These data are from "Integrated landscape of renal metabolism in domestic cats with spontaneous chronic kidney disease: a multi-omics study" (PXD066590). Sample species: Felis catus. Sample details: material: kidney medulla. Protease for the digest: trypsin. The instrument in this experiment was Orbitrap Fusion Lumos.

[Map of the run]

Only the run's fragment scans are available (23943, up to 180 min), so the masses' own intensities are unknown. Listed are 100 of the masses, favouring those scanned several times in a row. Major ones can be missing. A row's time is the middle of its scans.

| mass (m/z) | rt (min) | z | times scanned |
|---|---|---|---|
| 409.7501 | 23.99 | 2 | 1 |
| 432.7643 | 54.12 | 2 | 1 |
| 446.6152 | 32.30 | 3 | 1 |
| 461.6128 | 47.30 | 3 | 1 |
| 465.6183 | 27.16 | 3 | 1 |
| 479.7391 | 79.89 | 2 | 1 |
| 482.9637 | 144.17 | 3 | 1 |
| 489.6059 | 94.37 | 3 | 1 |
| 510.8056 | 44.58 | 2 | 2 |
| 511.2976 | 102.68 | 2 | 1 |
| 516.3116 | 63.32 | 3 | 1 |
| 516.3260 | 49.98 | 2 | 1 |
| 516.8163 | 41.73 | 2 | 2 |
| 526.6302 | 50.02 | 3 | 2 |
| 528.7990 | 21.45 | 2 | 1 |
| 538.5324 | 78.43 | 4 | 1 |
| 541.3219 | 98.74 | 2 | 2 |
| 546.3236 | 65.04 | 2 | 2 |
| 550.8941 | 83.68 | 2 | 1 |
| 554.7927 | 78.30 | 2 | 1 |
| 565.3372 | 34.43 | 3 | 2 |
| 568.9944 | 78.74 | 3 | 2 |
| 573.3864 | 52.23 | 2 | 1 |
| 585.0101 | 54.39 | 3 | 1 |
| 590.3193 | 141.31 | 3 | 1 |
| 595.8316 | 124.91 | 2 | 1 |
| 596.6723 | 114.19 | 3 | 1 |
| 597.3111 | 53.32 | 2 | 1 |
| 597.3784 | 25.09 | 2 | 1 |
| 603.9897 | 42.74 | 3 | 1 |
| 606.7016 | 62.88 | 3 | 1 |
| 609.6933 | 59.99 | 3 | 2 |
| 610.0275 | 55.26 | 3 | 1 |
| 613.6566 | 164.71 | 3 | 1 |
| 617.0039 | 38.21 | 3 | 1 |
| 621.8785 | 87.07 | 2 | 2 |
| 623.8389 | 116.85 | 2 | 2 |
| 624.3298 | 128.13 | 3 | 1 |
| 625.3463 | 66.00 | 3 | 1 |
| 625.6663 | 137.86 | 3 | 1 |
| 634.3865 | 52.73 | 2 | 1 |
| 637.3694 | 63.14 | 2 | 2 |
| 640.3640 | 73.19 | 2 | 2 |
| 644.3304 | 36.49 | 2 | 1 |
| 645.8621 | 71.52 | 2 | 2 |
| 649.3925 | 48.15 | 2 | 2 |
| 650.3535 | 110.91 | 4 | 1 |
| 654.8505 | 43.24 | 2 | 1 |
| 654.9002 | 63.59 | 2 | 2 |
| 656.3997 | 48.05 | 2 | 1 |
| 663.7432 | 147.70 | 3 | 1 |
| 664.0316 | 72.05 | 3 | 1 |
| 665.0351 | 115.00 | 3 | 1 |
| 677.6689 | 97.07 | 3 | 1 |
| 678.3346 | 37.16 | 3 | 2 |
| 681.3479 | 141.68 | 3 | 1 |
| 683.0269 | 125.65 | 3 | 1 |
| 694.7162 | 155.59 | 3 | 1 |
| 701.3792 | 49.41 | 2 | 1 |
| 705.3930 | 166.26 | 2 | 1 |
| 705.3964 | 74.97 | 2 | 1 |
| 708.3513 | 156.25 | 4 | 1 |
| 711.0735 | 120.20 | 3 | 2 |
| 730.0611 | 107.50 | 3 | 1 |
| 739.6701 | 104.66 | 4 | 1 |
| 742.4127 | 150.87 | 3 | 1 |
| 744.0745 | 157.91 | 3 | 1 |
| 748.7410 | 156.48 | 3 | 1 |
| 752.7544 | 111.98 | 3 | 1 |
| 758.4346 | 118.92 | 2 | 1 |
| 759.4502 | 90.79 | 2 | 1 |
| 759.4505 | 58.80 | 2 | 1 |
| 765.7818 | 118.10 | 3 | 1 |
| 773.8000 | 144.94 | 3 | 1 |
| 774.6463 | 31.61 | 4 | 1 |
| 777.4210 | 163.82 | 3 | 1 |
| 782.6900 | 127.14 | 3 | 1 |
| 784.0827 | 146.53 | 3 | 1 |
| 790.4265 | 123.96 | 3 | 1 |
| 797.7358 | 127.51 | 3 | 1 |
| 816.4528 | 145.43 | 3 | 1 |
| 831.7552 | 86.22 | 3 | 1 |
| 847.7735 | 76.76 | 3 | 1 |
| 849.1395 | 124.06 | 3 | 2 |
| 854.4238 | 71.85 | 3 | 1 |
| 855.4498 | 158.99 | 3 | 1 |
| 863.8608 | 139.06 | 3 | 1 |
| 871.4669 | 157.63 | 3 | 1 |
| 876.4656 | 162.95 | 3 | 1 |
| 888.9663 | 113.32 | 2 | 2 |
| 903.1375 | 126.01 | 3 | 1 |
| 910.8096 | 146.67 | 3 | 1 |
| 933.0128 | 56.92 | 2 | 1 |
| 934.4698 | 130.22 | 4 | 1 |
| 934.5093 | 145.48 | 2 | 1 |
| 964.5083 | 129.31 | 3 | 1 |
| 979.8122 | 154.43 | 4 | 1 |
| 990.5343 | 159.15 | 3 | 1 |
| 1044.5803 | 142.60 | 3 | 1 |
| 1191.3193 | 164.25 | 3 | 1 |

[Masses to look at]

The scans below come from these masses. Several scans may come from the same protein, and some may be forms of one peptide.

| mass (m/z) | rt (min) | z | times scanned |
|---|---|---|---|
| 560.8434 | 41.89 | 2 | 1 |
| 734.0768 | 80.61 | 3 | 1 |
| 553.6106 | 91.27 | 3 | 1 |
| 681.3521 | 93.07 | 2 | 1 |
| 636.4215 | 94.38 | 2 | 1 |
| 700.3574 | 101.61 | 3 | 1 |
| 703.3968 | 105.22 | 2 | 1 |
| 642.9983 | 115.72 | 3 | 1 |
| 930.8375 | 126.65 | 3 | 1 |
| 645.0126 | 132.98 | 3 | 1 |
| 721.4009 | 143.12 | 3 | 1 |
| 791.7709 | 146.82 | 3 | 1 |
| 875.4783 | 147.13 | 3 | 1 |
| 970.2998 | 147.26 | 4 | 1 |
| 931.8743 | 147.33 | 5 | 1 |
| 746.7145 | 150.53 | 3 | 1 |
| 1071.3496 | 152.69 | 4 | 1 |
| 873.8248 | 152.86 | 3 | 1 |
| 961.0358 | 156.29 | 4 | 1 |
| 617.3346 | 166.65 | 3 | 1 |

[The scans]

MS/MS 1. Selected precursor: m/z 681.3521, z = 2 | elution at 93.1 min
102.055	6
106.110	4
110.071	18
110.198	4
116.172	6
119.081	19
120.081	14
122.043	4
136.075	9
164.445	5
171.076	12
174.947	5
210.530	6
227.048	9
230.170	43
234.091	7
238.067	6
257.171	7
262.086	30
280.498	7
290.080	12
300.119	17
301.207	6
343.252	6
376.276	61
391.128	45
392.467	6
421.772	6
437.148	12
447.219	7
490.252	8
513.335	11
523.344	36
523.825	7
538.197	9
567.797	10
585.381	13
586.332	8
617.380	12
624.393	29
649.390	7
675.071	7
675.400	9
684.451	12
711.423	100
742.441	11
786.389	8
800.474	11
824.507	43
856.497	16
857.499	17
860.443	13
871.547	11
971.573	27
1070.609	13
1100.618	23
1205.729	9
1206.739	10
Explained peaks:
imm E: 102.055
imm F: 120.081
intact tag: 230.170
a2: 234.091
b2: 262.086
internal C(cam)E: 290.080
y1: 376.276
b3: 391.128
internal C(cam)EF: 437.148
y2: 523.344
b4: 538.197
y3: 624.393
y4: 711.423
y5: 824.507
y6: 971.573
y7: 1100.618
Best match: TC(cam)EFLSTFK(tmt)
How sure: 99%
From: Serpin domain-containing protein (SERPINB9, A0ABI7XTT4)

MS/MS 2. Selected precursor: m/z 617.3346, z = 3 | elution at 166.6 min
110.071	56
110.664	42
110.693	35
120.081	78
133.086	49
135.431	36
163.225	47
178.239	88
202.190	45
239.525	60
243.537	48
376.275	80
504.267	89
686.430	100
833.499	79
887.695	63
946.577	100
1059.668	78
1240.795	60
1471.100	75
Explained peaks:
imm H: 110.071
imm F: 120.081
b4: 686.430
b5: 833.499
b6: 946.577
b7: 1059.668
Best match: (tmt)-TLIEFLLHFSQDSA
How sure: 90%
From: Cytosol aminopeptidase (LAP3, A0ABI7ZFA4)

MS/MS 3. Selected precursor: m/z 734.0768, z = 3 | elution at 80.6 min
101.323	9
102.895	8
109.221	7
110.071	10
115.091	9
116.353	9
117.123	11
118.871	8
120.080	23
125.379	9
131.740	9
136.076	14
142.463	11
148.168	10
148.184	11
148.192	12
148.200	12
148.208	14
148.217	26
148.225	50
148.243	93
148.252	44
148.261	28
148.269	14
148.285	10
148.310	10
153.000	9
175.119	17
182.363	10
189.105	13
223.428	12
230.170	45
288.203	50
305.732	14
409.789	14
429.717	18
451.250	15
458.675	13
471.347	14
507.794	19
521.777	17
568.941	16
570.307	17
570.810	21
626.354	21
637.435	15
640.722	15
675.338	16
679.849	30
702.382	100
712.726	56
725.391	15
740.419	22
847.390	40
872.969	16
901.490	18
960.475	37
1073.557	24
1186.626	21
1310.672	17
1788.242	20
Explained peaks:
y1: 175.119
intact tag: 230.170
y2: 288.203
b6++: 451.250
b2: 471.347
b7++: 507.794
y5-H2O: 570.307
y6: 675.338
y8: 847.390
b6: 901.490
y9: 960.475
y10: 1073.557
y11: 1186.626
Best match: LK(tmt)DNSNIILLGDSQGDIR
How sure: 99%
From: 5'-nucleotidase (NT5C3A, A0ABI7WGX9)

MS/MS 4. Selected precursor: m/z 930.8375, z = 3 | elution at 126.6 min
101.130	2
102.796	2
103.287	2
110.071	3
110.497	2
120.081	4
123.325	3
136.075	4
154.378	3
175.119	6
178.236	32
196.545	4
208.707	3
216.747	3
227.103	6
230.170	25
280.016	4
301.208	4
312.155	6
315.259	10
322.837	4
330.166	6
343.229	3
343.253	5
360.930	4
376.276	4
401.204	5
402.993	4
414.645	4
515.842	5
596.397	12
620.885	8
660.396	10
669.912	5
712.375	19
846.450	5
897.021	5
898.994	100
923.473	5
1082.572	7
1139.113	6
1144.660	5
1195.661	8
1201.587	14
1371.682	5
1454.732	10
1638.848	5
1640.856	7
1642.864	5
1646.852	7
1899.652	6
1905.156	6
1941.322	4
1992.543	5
Explained peaks:
y1: 175.119
intact tag: 230.170
b3-H2O: 312.155
b3: 330.166
b4: 401.204
y7: 712.375
y18++: 1082.572
y19++: 1139.113
b8: 1144.660
y20++: 1195.661
y16: 1646.852
Best match: DTIALLC(cam)K(tmt)PEPELNAAIPSANPAR
How sure: 90%
From: BRO1 domain-containing protein (PDCD6IP, A0ABI7WBL9)

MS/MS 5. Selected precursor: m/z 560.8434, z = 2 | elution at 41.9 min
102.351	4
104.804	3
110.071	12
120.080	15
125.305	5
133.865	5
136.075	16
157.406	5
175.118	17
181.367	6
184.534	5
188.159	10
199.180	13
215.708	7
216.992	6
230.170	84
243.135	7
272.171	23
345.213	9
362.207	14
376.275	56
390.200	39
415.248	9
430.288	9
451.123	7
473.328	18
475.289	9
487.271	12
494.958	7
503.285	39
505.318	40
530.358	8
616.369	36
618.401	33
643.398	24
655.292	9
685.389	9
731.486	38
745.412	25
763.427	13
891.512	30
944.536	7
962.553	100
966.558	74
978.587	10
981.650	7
Explained peaks:
imm F: 120.080
intact tag: 230.170
a3: 362.207
y1: 376.275
b3: 390.200
a4: 475.289
b4: 503.285
y2: 505.318
b5: 616.369
y3: 618.401
y4: 731.486
b6: 745.412
Best match: LFELLEK(tmt)
How sure: 90%
From: SWI/SNF related, matrix associated, actin dependent regulator of chromatin, subfamily a, member 5 (SMARCA5, A0ABI7VTI5)

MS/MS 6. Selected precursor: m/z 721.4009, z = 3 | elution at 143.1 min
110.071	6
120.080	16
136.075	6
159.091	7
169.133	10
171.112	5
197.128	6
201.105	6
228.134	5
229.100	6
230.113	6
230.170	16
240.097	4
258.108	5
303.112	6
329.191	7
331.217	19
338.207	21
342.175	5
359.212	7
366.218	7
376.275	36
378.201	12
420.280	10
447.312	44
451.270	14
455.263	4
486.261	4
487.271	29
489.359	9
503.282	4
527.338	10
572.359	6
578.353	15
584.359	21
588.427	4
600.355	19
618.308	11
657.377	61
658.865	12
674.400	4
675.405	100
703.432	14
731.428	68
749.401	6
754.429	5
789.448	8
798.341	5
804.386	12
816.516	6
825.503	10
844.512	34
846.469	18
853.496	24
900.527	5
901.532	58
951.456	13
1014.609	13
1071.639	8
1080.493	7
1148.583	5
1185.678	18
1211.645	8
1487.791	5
Explained peaks:
imm F: 120.080
internal PV-CO: 169.133
internal IG: 171.112
internal PV: 197.128
internal PM-CO: 201.105
internal GLG: 228.134
internal PM: 229.100
intact tag: 230.170
internal GNM: 303.112
b1: 331.217
y4++: 338.207
internal GLGN: 342.175
y1: 376.275
y2: 447.312
b3: 527.338
y3: 578.353
b4: 584.359
y4: 675.405
a5: 703.432
b5: 731.428
y5: 789.448
a6: 816.516
b6: 844.512
y6: 846.469
b7: 901.532
b8: 1014.609
b9: 1071.639
y9: 1148.583
b10: 1185.678
b13: 1487.791
Best match: (tmt)-TPVGFIGLGNMGNPMAK(tmt)
How sure: 99%
From: 3-hydroxyisobutyrate dehydrogenase (HIBADH, A0ABI7XB76)

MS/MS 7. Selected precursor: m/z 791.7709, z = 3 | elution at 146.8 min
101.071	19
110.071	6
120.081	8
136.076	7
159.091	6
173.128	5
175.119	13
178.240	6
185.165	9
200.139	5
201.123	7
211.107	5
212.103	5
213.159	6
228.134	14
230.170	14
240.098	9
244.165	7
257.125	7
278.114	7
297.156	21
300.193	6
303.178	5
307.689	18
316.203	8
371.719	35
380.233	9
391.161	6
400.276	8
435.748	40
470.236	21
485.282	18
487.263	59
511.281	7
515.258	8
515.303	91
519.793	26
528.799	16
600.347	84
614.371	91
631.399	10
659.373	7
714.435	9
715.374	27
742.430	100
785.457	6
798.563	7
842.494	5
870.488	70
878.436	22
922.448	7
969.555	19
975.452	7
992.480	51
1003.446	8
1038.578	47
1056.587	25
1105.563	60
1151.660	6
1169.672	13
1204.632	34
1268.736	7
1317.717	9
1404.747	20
Explained peaks:
imm Q: 101.071
imm Y: 136.076
internal SL-CO: 173.128
y1: 175.119
internal LV-CO: 185.165
internal VQ-CO: 200.139
internal SL: 201.123
internal LV: 213.159
internal VQ: 228.134
intact tag: 230.170
internal QQ: 257.125
internal NY: 278.114
internal VSL: 300.193
b2: 400.276
y4-NH3: 470.236
y4: 487.263
b3: 515.303
y5: 600.347
b4: 614.371
a5: 714.435
y6: 715.374
b5: 742.430
a6: 842.494
b6: 870.488
y7: 878.436
b7: 969.555
y8-NH3: 975.452
y8: 992.480
b8-H2O: 1038.578
b8: 1056.587
y9: 1105.563
b9-H2O: 1151.660
b9: 1169.672
y10: 1204.632
b10: 1268.736
y11: 1317.717
y12: 1404.747
Best match: (tmt)-GIDVQQVSLVINYDLPTNR
How sure: 99%
From: RNA helicase (EIF4A2, A0ABI7ZCN2)

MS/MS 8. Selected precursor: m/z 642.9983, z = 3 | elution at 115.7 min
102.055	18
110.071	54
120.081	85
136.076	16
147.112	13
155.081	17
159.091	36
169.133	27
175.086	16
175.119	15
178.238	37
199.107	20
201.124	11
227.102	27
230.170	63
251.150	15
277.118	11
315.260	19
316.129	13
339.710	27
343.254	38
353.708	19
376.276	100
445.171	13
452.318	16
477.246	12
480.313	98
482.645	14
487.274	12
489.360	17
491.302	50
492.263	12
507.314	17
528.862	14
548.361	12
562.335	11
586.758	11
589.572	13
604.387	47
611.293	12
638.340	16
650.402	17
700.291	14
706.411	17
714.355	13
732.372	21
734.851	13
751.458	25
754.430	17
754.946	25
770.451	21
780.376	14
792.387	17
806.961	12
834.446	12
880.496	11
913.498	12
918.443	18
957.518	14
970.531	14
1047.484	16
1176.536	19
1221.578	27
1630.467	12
Explained peaks:
imm E: 102.055
imm H: 110.071
imm F: 120.081
imm W: 159.091
intact tag: 230.170
b2: 251.150
y1: 376.276
internal WEE: 445.171
b4: 477.246
y2: 491.302
y3: 604.387
internal PGTWEE: 700.291
b7-H2O: 714.355
b7: 732.372
y4: 751.458
y5: 880.496
b8: 918.443
b9: 1047.484
b10: 1176.536
Best match: LHPEPGTWEEFLDK(tmt)
How sure: 99%
From: Sulfotransferase (LOC101086557, A0ABI7X3L8)

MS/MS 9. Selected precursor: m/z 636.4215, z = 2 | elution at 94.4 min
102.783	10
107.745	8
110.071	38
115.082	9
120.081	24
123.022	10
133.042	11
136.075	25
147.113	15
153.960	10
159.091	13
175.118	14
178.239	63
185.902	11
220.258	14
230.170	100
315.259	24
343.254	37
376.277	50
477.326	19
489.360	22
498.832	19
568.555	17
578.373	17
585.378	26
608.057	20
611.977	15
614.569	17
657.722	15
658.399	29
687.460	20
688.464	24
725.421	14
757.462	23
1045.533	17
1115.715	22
Explained peaks: nothing assigned
Best match: no reliable match

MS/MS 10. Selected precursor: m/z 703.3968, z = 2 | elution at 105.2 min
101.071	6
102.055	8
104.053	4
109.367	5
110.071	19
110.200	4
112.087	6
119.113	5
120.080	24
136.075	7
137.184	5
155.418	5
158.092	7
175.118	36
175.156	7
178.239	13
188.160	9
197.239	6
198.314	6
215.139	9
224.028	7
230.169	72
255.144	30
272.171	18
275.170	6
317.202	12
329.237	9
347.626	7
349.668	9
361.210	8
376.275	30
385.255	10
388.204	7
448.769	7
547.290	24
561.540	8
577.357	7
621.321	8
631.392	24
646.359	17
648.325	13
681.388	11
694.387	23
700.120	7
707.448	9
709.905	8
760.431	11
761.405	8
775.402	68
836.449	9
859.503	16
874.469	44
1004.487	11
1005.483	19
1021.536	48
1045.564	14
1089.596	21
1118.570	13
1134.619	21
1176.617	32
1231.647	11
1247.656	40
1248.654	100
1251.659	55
Explained peaks:
imm E: 102.055
imm R-NH3: 112.087
imm F: 120.080
y1-NH3: 158.092
y1: 175.118
intact tag: 230.169
y2-NH3: 255.144
y2: 272.171
b1: 317.202
y3: 385.255
b3: 547.290
y5: 631.392
b4: 646.359
parent-H2O++: 694.387
y6: 760.431
b5: 775.402
y7: 859.503
b6: 874.469
b7: 1021.536
y9: 1089.596
b8: 1134.619
Best match: (tmt)-STEVEVFLPR
How sure: 99%
From: Serpin domain-containing protein (SERPINB9, A0ABI7XTT4)

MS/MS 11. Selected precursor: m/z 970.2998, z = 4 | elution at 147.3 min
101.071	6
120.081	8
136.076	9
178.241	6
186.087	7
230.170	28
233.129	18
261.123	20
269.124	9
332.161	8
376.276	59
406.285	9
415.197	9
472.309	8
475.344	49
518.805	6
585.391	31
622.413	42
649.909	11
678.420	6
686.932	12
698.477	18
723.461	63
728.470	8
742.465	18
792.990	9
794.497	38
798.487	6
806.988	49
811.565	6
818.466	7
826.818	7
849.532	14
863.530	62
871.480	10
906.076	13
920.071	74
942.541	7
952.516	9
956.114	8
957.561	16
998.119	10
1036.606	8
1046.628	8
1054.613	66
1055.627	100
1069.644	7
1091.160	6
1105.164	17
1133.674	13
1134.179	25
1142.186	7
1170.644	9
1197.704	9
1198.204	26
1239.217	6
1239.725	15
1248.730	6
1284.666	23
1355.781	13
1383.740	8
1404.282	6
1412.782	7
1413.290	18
Explained peaks:
imm Q: 101.071
imm F: 120.081
imm Y: 136.076
internal GQ: 186.087
intact tag: 230.170
internal PY-CO: 233.129
internal PY: 261.123
internal PYA: 332.161
y1: 376.276
b5++: 406.285
b2: 472.309
y2: 475.344
y7-H2O++: 518.805
b3: 585.391
y3: 622.413
b4: 698.477
y4: 723.461
b9++: 742.465
y5: 794.497
b10++: 806.988
b5: 811.565
b11++: 863.530
b12++: 920.071
y6: 957.561
b14++: 998.119
y7-H2O: 1036.606
b15-H2O++: 1046.628
y7: 1054.613
b15++: 1055.627
b7: 1069.644
b16++: 1105.164
b17++: 1133.674
b17++ isotope: 1134.179
b18++: 1197.704
b18++ isotope: 1198.204
b19-H2O++: 1239.217
b19-NH3++: 1239.725
y9: 1284.666
y10: 1383.740
b22-NH3++: 1404.282
b22++: 1412.782
b22++ isotope: 1413.290
Best match: (tmt)-KNIILEEGK(tmt)EILVGDVGQTVDDPYATFVK(tmt)
How sure: 95%
Other possibilities: K(tmt)NIILEEGK(tmt)EILVGDVGQTVDDPYATFVK(tmt), probability 5%
The doubt is over which residue is modified.
From: ADF-H domain-containing protein (MANF, A0ABI7ZQ15)

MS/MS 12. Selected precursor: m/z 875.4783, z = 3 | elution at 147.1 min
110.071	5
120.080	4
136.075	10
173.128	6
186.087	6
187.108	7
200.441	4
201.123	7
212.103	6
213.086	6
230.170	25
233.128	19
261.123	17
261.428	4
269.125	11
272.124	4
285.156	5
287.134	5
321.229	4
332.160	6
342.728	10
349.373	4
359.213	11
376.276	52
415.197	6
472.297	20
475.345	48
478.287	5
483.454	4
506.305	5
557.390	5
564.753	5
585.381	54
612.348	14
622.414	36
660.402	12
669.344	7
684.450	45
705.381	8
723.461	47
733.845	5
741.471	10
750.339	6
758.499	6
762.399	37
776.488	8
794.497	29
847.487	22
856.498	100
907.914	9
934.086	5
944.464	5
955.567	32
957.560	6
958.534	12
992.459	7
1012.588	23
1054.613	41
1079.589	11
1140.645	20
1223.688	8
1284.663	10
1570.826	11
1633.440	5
Compared with scan 11, the neutral mass is about 1253.76 Da lighter. The peaks in common include that scan's y1, y2, y3, y4, y5, y6, y7 and y9.
Explained peaks:
imm F: 120.080
imm Y: 136.075
internal TV-CO: 173.128
internal GQ: 186.087
internal TV: 201.123
internal DP: 213.086
intact tag: 230.170
internal PY-CO: 233.128
internal PY: 261.123
internal GQT-H2O: 269.125
internal VGD: 272.124
internal VGQ: 285.156
internal GQT: 287.134
internal PYA: 332.160
b1: 359.213
y1: 376.276
b2: 472.297
y2: 475.345
a3: 557.390
b3: 585.381
y3: 622.414
b4: 684.450
y4: 723.461
b5: 741.471
y5-H2O: 776.488
y5: 794.497
b6: 856.498
b7: 955.567
y6: 957.560
b8: 1012.588
y7: 1054.613
b9: 1140.645
b10-H2O: 1223.688
y9: 1284.663
b13: 1570.826
Best match: (tmt)-EILVGDVGQTVDDPYATFVK(tmt)
How sure: 99%
From: ADF-H domain-containing protein (MANF, A0ABI7ZQ15)

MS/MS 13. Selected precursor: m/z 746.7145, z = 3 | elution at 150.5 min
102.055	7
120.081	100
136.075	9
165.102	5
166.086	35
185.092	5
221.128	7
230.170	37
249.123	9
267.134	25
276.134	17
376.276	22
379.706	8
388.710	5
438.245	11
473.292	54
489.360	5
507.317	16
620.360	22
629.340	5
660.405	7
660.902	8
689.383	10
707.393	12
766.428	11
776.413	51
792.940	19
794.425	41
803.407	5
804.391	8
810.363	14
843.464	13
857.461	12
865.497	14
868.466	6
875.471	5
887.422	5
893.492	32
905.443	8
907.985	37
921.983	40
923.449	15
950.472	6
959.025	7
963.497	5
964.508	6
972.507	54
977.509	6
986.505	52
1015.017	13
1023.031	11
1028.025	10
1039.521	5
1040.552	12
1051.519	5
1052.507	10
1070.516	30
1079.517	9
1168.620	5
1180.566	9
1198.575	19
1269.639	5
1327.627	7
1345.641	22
Explained peaks:
imm E: 102.055
imm F: 120.081
y1: 166.086
intact tag: 230.170
y2-H2O: 249.123
y2: 267.134
internal FQ: 276.134
b5-H2O++: 388.710
b6-H2O++: 438.245
b2: 473.292
b3: 620.360
b4-H2O: 689.383
b4: 707.393
a5: 766.428
b5-H2O: 776.413
b11++: 792.940
b5: 794.425
y6: 810.363
b12++: 857.461
a6: 865.497
b6: 893.492
y7-H2O: 905.443
b13++: 921.983
y7: 923.449
b14++: 986.505
b15-H2O++: 1028.025
b7: 1040.552
y8-H2O: 1052.507
y8: 1070.516
b8: 1168.620
y9-H2O: 1180.566
y9: 1198.575
y10-H2O: 1327.627
y10: 1345.641
Best match: K(tmt)DFSSVFQFLREEETF
How sure: 98%
From: 3-hydroxyisobutyrate dehydrogenase (HIBADH, A0ABI7XB76)

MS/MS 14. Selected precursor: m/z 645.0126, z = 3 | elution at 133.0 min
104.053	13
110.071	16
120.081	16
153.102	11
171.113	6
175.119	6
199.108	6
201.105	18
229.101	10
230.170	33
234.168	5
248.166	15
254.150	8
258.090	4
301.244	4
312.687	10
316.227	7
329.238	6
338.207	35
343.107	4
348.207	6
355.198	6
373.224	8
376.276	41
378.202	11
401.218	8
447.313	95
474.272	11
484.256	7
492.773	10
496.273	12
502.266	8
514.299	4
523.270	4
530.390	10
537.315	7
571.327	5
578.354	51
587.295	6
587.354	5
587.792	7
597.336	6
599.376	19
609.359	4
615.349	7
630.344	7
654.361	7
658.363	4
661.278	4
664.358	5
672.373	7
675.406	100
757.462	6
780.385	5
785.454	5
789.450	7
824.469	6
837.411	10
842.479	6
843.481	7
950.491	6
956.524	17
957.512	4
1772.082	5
Relative to scan 6, this peptide measures about 229.16 Da lighter. Recurring here: that scan's y1, y2, y3, y4, y4++ and y5. Shifted by that mass: that scan's b4 to 355.198, b5 to 502.266, b6 to 615.349, b7 to 672.373, b8 to 785.454.
Explained peaks:
imm M: 104.053
imm F: 120.081
a2: 171.113
b2: 199.108
internal PM-CO: 201.105
internal PM: 229.101
intact tag: 230.170
internal PVG: 254.150
y4++: 338.207
b4: 355.198
y1: 376.276
internal PVGF: 401.218
y2: 447.313
a5: 474.272
b5-H2O: 484.256
b5: 502.266
internal PVGFI: 514.299
internal PVGFIG: 571.327
y3: 578.354
a6: 587.354
b6-H2O: 597.336
b6: 615.349
b7-H2O: 654.361
b7: 672.373
y4: 675.406
a8: 757.462
b8: 785.454
y5: 789.450
b9-H2O: 824.469
b9: 842.479
b10: 956.524
Best match: TPVGFIGLGNMGNPMAK(tmt)
How sure: 99%
From: 3-hydroxyisobutyrate dehydrogenase (HIBADH, A0ABI7XB76)

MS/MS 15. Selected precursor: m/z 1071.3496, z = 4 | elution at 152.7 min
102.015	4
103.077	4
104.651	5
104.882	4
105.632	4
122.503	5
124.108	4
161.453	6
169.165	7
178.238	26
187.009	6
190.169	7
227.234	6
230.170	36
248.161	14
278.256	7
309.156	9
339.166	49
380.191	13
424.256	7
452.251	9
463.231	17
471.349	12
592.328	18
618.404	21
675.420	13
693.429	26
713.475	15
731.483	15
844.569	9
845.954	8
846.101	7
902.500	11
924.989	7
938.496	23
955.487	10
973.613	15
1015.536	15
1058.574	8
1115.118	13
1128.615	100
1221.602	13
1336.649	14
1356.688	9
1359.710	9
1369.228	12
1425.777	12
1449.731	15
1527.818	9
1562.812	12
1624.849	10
Explained peaks:
intact tag: 230.170
internal PPN: 309.156
internal PPNA: 380.191
y3: 618.404
y4-H2O: 713.475
y4: 731.483
y5: 844.569
b16++: 938.496
y6: 973.613
b18++: 1015.536
b20++: 1128.615
Best match: AK(tmt)LTISPDYAYGATGHPGIIPPNATLVFDVELLK(tmt)LE
How sure: 60%
Other possibilities: another sequence or form, probability 40%
From: peptidylprolyl isomerase (A0ABI8AG21), if the peptide is right

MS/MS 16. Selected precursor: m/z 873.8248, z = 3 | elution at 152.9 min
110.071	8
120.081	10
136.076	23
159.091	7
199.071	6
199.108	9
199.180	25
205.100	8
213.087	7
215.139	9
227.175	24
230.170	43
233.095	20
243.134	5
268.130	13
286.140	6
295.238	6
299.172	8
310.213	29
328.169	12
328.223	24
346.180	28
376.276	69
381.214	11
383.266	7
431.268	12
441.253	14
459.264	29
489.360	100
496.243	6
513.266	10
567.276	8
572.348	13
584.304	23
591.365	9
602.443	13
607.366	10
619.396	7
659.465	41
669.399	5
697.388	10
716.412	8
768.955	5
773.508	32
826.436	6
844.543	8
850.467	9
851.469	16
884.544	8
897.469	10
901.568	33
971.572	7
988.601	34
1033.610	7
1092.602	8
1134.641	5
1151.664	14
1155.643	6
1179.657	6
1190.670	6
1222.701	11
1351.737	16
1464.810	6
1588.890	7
Explained peaks:
imm Y: 136.076
internal PT: 199.108
a2: 199.180
internal TM-CO: 205.100
internal IT: 215.139
b2: 227.175
intact tag: 230.170
internal TM: 233.095
internal IE: 243.134
internal PTS-H2O: 268.130
internal PTS: 286.140
internal INA: 299.172
b3-H2O: 310.213
internal ITM-H2O: 328.169
b3: 328.223
internal ITM: 346.180
y1: 376.276
a4: 431.268
b4-H2O: 441.253
b4: 459.264
y2: 489.360
internal PTSIN: 513.266
b5: 572.348
internal PTSINA: 584.304
y3: 602.443
y4: 659.465
b6: 669.399
y5: 773.508
y6: 844.543
y7-NH3: 884.544
y7: 901.568
y8-NH3: 971.572
y8: 988.601
y9-NH3: 1134.641
y9: 1151.664
b11: 1155.643
y10: 1222.701
y11: 1351.737
Best match: IITMLPTSINAIEAYSGANGILK(tmt)
How sure: 99%
From: 3-hydroxyisobutyrate dehydrogenase (HIBADH, A0ABI7XB76)

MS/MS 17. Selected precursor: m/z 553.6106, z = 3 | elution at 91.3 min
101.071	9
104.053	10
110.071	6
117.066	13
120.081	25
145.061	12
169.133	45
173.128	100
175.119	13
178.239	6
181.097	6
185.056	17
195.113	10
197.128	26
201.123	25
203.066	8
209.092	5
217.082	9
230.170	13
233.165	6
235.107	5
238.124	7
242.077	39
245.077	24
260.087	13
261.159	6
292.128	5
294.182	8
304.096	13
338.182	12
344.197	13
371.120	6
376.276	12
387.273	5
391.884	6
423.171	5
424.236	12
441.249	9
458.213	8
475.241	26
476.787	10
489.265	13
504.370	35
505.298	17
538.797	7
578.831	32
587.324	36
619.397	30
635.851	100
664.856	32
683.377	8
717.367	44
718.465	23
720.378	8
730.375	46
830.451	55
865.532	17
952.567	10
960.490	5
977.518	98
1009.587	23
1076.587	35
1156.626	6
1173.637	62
Explained peaks:
imm H: 110.071
a2: 117.066
imm F: 120.081
b2: 145.061
internal PV-CO: 169.133
y1: 175.119
internal SD-H2O: 185.056
internal PP: 195.113
internal PV: 197.128
internal SD: 203.066
internal DE-CO: 217.082
internal FL-CO: 233.165
y3++: 238.124
b3-H2O: 242.077
internal DE: 245.077
b3: 260.087
internal FL: 261.159
internal PPV: 294.182
y2: 338.182
internal PVF: 344.197
b4-H2O: 371.120
internal PPVF: 441.249
y3-NH3: 458.213
y3: 475.241
y7++: 489.265
y8++: 538.797
y9++: 587.324
y10++: 635.851
internal PPVFLE: 683.377
y5: 717.367
y6: 830.451
y7-NH3: 960.490
y7: 977.518
y8: 1076.587
y9: 1173.637
Best match: GSDEPPVFLEIHYR
How sure: 99%
From: Cytosol aminopeptidase (LAP3, A0ABI7ZFA4)

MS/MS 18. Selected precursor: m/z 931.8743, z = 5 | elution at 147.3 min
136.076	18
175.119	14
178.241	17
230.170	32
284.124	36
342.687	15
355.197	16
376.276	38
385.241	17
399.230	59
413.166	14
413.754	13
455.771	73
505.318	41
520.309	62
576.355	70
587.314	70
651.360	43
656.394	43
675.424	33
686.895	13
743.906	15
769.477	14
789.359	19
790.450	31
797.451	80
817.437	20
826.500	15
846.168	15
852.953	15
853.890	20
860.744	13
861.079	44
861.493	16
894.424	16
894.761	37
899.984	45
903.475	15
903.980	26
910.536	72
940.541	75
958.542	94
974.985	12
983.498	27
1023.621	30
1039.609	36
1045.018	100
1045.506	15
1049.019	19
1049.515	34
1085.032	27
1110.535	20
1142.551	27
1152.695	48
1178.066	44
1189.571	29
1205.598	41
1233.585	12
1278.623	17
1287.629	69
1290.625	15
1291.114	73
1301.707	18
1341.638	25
Explained peaks:
imm Y: 136.076
intact tag: 230.170
internal PDA: 284.124
b4++: 342.687
y1: 376.276
b5++: 399.230
b6++: 455.771
y2: 505.318
y3: 576.355
b3: 587.314
b9++: 651.360
y4: 675.424
y5: 790.450
b5: 797.451
y6: 861.493
b6: 910.536
y7: 958.542
b7: 1023.621
y9: 1205.598
b9: 1301.707
Best match: (tmt)-HGYPLIIYDVFPDAC(cam)K(tmt)EFQDAGEQVVSC(cam)PADVAEK(tmt)
How sure: 90%
From: 3-hydroxyisobutyrate dehydrogenase (HIBADH, A0ABI7XB76)

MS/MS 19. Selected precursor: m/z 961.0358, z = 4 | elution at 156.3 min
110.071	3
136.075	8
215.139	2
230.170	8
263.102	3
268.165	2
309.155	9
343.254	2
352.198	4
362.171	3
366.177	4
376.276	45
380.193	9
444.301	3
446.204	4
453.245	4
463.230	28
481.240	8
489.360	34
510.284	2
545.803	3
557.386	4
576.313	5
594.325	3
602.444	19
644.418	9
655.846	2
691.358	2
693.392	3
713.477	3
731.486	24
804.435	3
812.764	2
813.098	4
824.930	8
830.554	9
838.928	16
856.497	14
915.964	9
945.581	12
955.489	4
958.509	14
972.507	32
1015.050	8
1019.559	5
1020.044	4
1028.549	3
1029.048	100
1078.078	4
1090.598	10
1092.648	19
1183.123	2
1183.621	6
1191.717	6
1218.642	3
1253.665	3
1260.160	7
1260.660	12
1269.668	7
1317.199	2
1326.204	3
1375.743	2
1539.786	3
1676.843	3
Explained peaks:
imm H: 110.071
imm Y: 136.075
internal TI: 215.139
intact tag: 230.170
internal FD: 263.102
internal PGI: 268.165
internal PPN: 309.155
b1: 343.254
internal VFD: 362.171
y1: 376.276
internal PPNA: 380.193
b2: 444.301
internal PPNAT: 481.240
y2: 489.360
b3: 557.386
internal PPNATL: 594.325
y3: 602.444
b4: 644.418
y4-H2O: 713.477
y4: 731.486
y5: 830.554
b14++: 838.928
b6: 856.497
b16++: 915.964
y6: 945.581
b17++: 972.507
b7: 1019.559
b18-H2O++: 1020.044
b18++: 1029.048
b8: 1090.598
y7: 1092.648
b21++: 1183.123
y8: 1191.717
b22++: 1218.642
b9: 1253.665
b23-H2O++: 1260.160
b23-NH3++: 1260.660
b24-NH3++: 1317.199
b13: 1539.786
b14: 1676.843
Best match: (tmt)-LTISPDYAYGATGHPGIIPPNATLVFDVELLK(tmt)
How sure: 99%
From: peptidylprolyl isomerase (A0ABI8AG21)

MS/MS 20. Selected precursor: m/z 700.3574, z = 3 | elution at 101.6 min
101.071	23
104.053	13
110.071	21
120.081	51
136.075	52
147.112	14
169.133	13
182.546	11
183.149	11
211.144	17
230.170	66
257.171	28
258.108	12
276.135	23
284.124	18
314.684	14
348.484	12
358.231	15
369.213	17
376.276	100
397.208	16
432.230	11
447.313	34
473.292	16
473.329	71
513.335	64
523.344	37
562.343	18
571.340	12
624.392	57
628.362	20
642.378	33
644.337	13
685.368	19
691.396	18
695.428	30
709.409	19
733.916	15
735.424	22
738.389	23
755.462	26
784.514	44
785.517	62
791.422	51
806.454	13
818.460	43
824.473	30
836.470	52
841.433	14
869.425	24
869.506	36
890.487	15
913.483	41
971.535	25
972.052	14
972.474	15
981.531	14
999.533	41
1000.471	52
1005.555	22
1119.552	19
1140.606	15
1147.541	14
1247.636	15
Explained peaks:
imm Q: 101.071
imm M: 104.053
imm F: 120.081
intact tag: 230.170
b2: 258.108
y1: 376.276
y2: 523.344
y3: 624.392
y4: 695.428
b6: 738.389
y5-H2O: 806.454
y5: 824.473
a7: 841.433
b7: 869.425
a8: 972.474
b8: 1000.471
b9: 1147.541
Best match: EQRPVQMMFQEATFK(tmt)
How sure: 99%
From: Serpin domain-containing protein (SERPINB9, A0ABI7XTT4)

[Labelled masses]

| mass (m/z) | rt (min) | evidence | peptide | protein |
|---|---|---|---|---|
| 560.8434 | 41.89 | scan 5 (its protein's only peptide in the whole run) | LFELLEK(tmt) | SMARCA5 (rests on one peptide) |
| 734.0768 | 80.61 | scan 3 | LK(tmt)DNSNIILLGDSQGDIR | NT5C3A |
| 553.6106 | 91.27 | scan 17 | GSDEPPVFLEIHYR | LAP3 |
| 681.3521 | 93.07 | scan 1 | TC(cam)EFLSTFK(tmt) | SERPINB9 |
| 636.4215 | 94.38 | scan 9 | unlabelled | - |
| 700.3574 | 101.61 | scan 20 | EQRPVQMMFQEATFK(tmt) | SERPINB9 |
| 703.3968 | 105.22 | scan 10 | (tmt)-STEVEVFLPR | SERPINB9 |
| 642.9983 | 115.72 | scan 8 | LHPEPGTWEEFLDK(tmt) | Sulfotransferase (A0ABI7X3L8) |
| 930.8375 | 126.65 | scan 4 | DTIALLC(cam)K(tmt)PEPELNAAIPSANPAR | PDCD6IP |
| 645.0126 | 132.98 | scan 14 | TPVGFIGLGNMGNPMAK(tmt) | HIBADH |
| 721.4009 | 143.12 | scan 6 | (tmt)-TPVGFIGLGNMGNPMAK(tmt) | HIBADH |
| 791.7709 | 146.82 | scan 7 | (tmt)-GIDVQQVSLVINYDLPTNR | EIF4A2 |
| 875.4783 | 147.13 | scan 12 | (tmt)-EILVGDVGQTVDDPYATFVK(tmt) | MANF |
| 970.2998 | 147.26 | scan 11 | (tmt)-KNIILEEGK(tmt)EILVGDVGQTVDDPYATFVK(tmt) (site uncertain) | MANF |
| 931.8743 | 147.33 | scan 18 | (tmt)-HGYPLIIYDVFPDAC(cam)K(tmt)EFQDAGEQVVSC(cam)PADVAEK(tmt) | HIBADH |
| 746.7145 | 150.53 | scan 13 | K(tmt)DFSSVFQFLREEETF | HIBADH |
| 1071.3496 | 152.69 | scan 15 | AK(tmt)LTISPDYAYGATGHPGIIPPNATLVFDVELLK(tmt)LE (uncertain) | peptidylprolyl isomerase (A0ABI8AG21), if the peptide is right |
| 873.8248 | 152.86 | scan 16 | IITMLPTSINAIEAYSGANGILK(tmt) | HIBADH |
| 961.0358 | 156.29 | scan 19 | (tmt)-LTISPDYAYGATGHPGIIPPNATLVFDVELLK(tmt) | peptidylprolyl isomerase (A0ABI8AG21) |
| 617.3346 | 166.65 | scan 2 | (tmt)-TLIEFLLHFSQDSA | LAP3 |

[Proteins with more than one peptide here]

- Scans 1, 10 and 20: 3 peptides of Serpin domain-containing protein (SERPINB9, A0ABI7XTT4). These scans cover residues 169-177, 263-277 and 334-343 of its 447 residues.
- Scans 2 and 17: 2 peptides of Cytosol aminopeptidase (LAP3, A0ABI7ZFA4). These scans cover residues 254-267 and 506-519 of its 519 residues.
- Scans 6, 13, 14, 16 and 18: 4 peptides of 3-hydroxyisobutyrate dehydrogenase (HIBADH, A0ABI7XB76). These scans cover residues 40-56, 61-95, 99-121 and 321-336 of its 336 residues.
- Scans 11 and 12: 2 peptides of ADF-H domain-containing protein (MANF, A0ABI7ZQ15). These scans cover residues 89-117 of its 210 residues.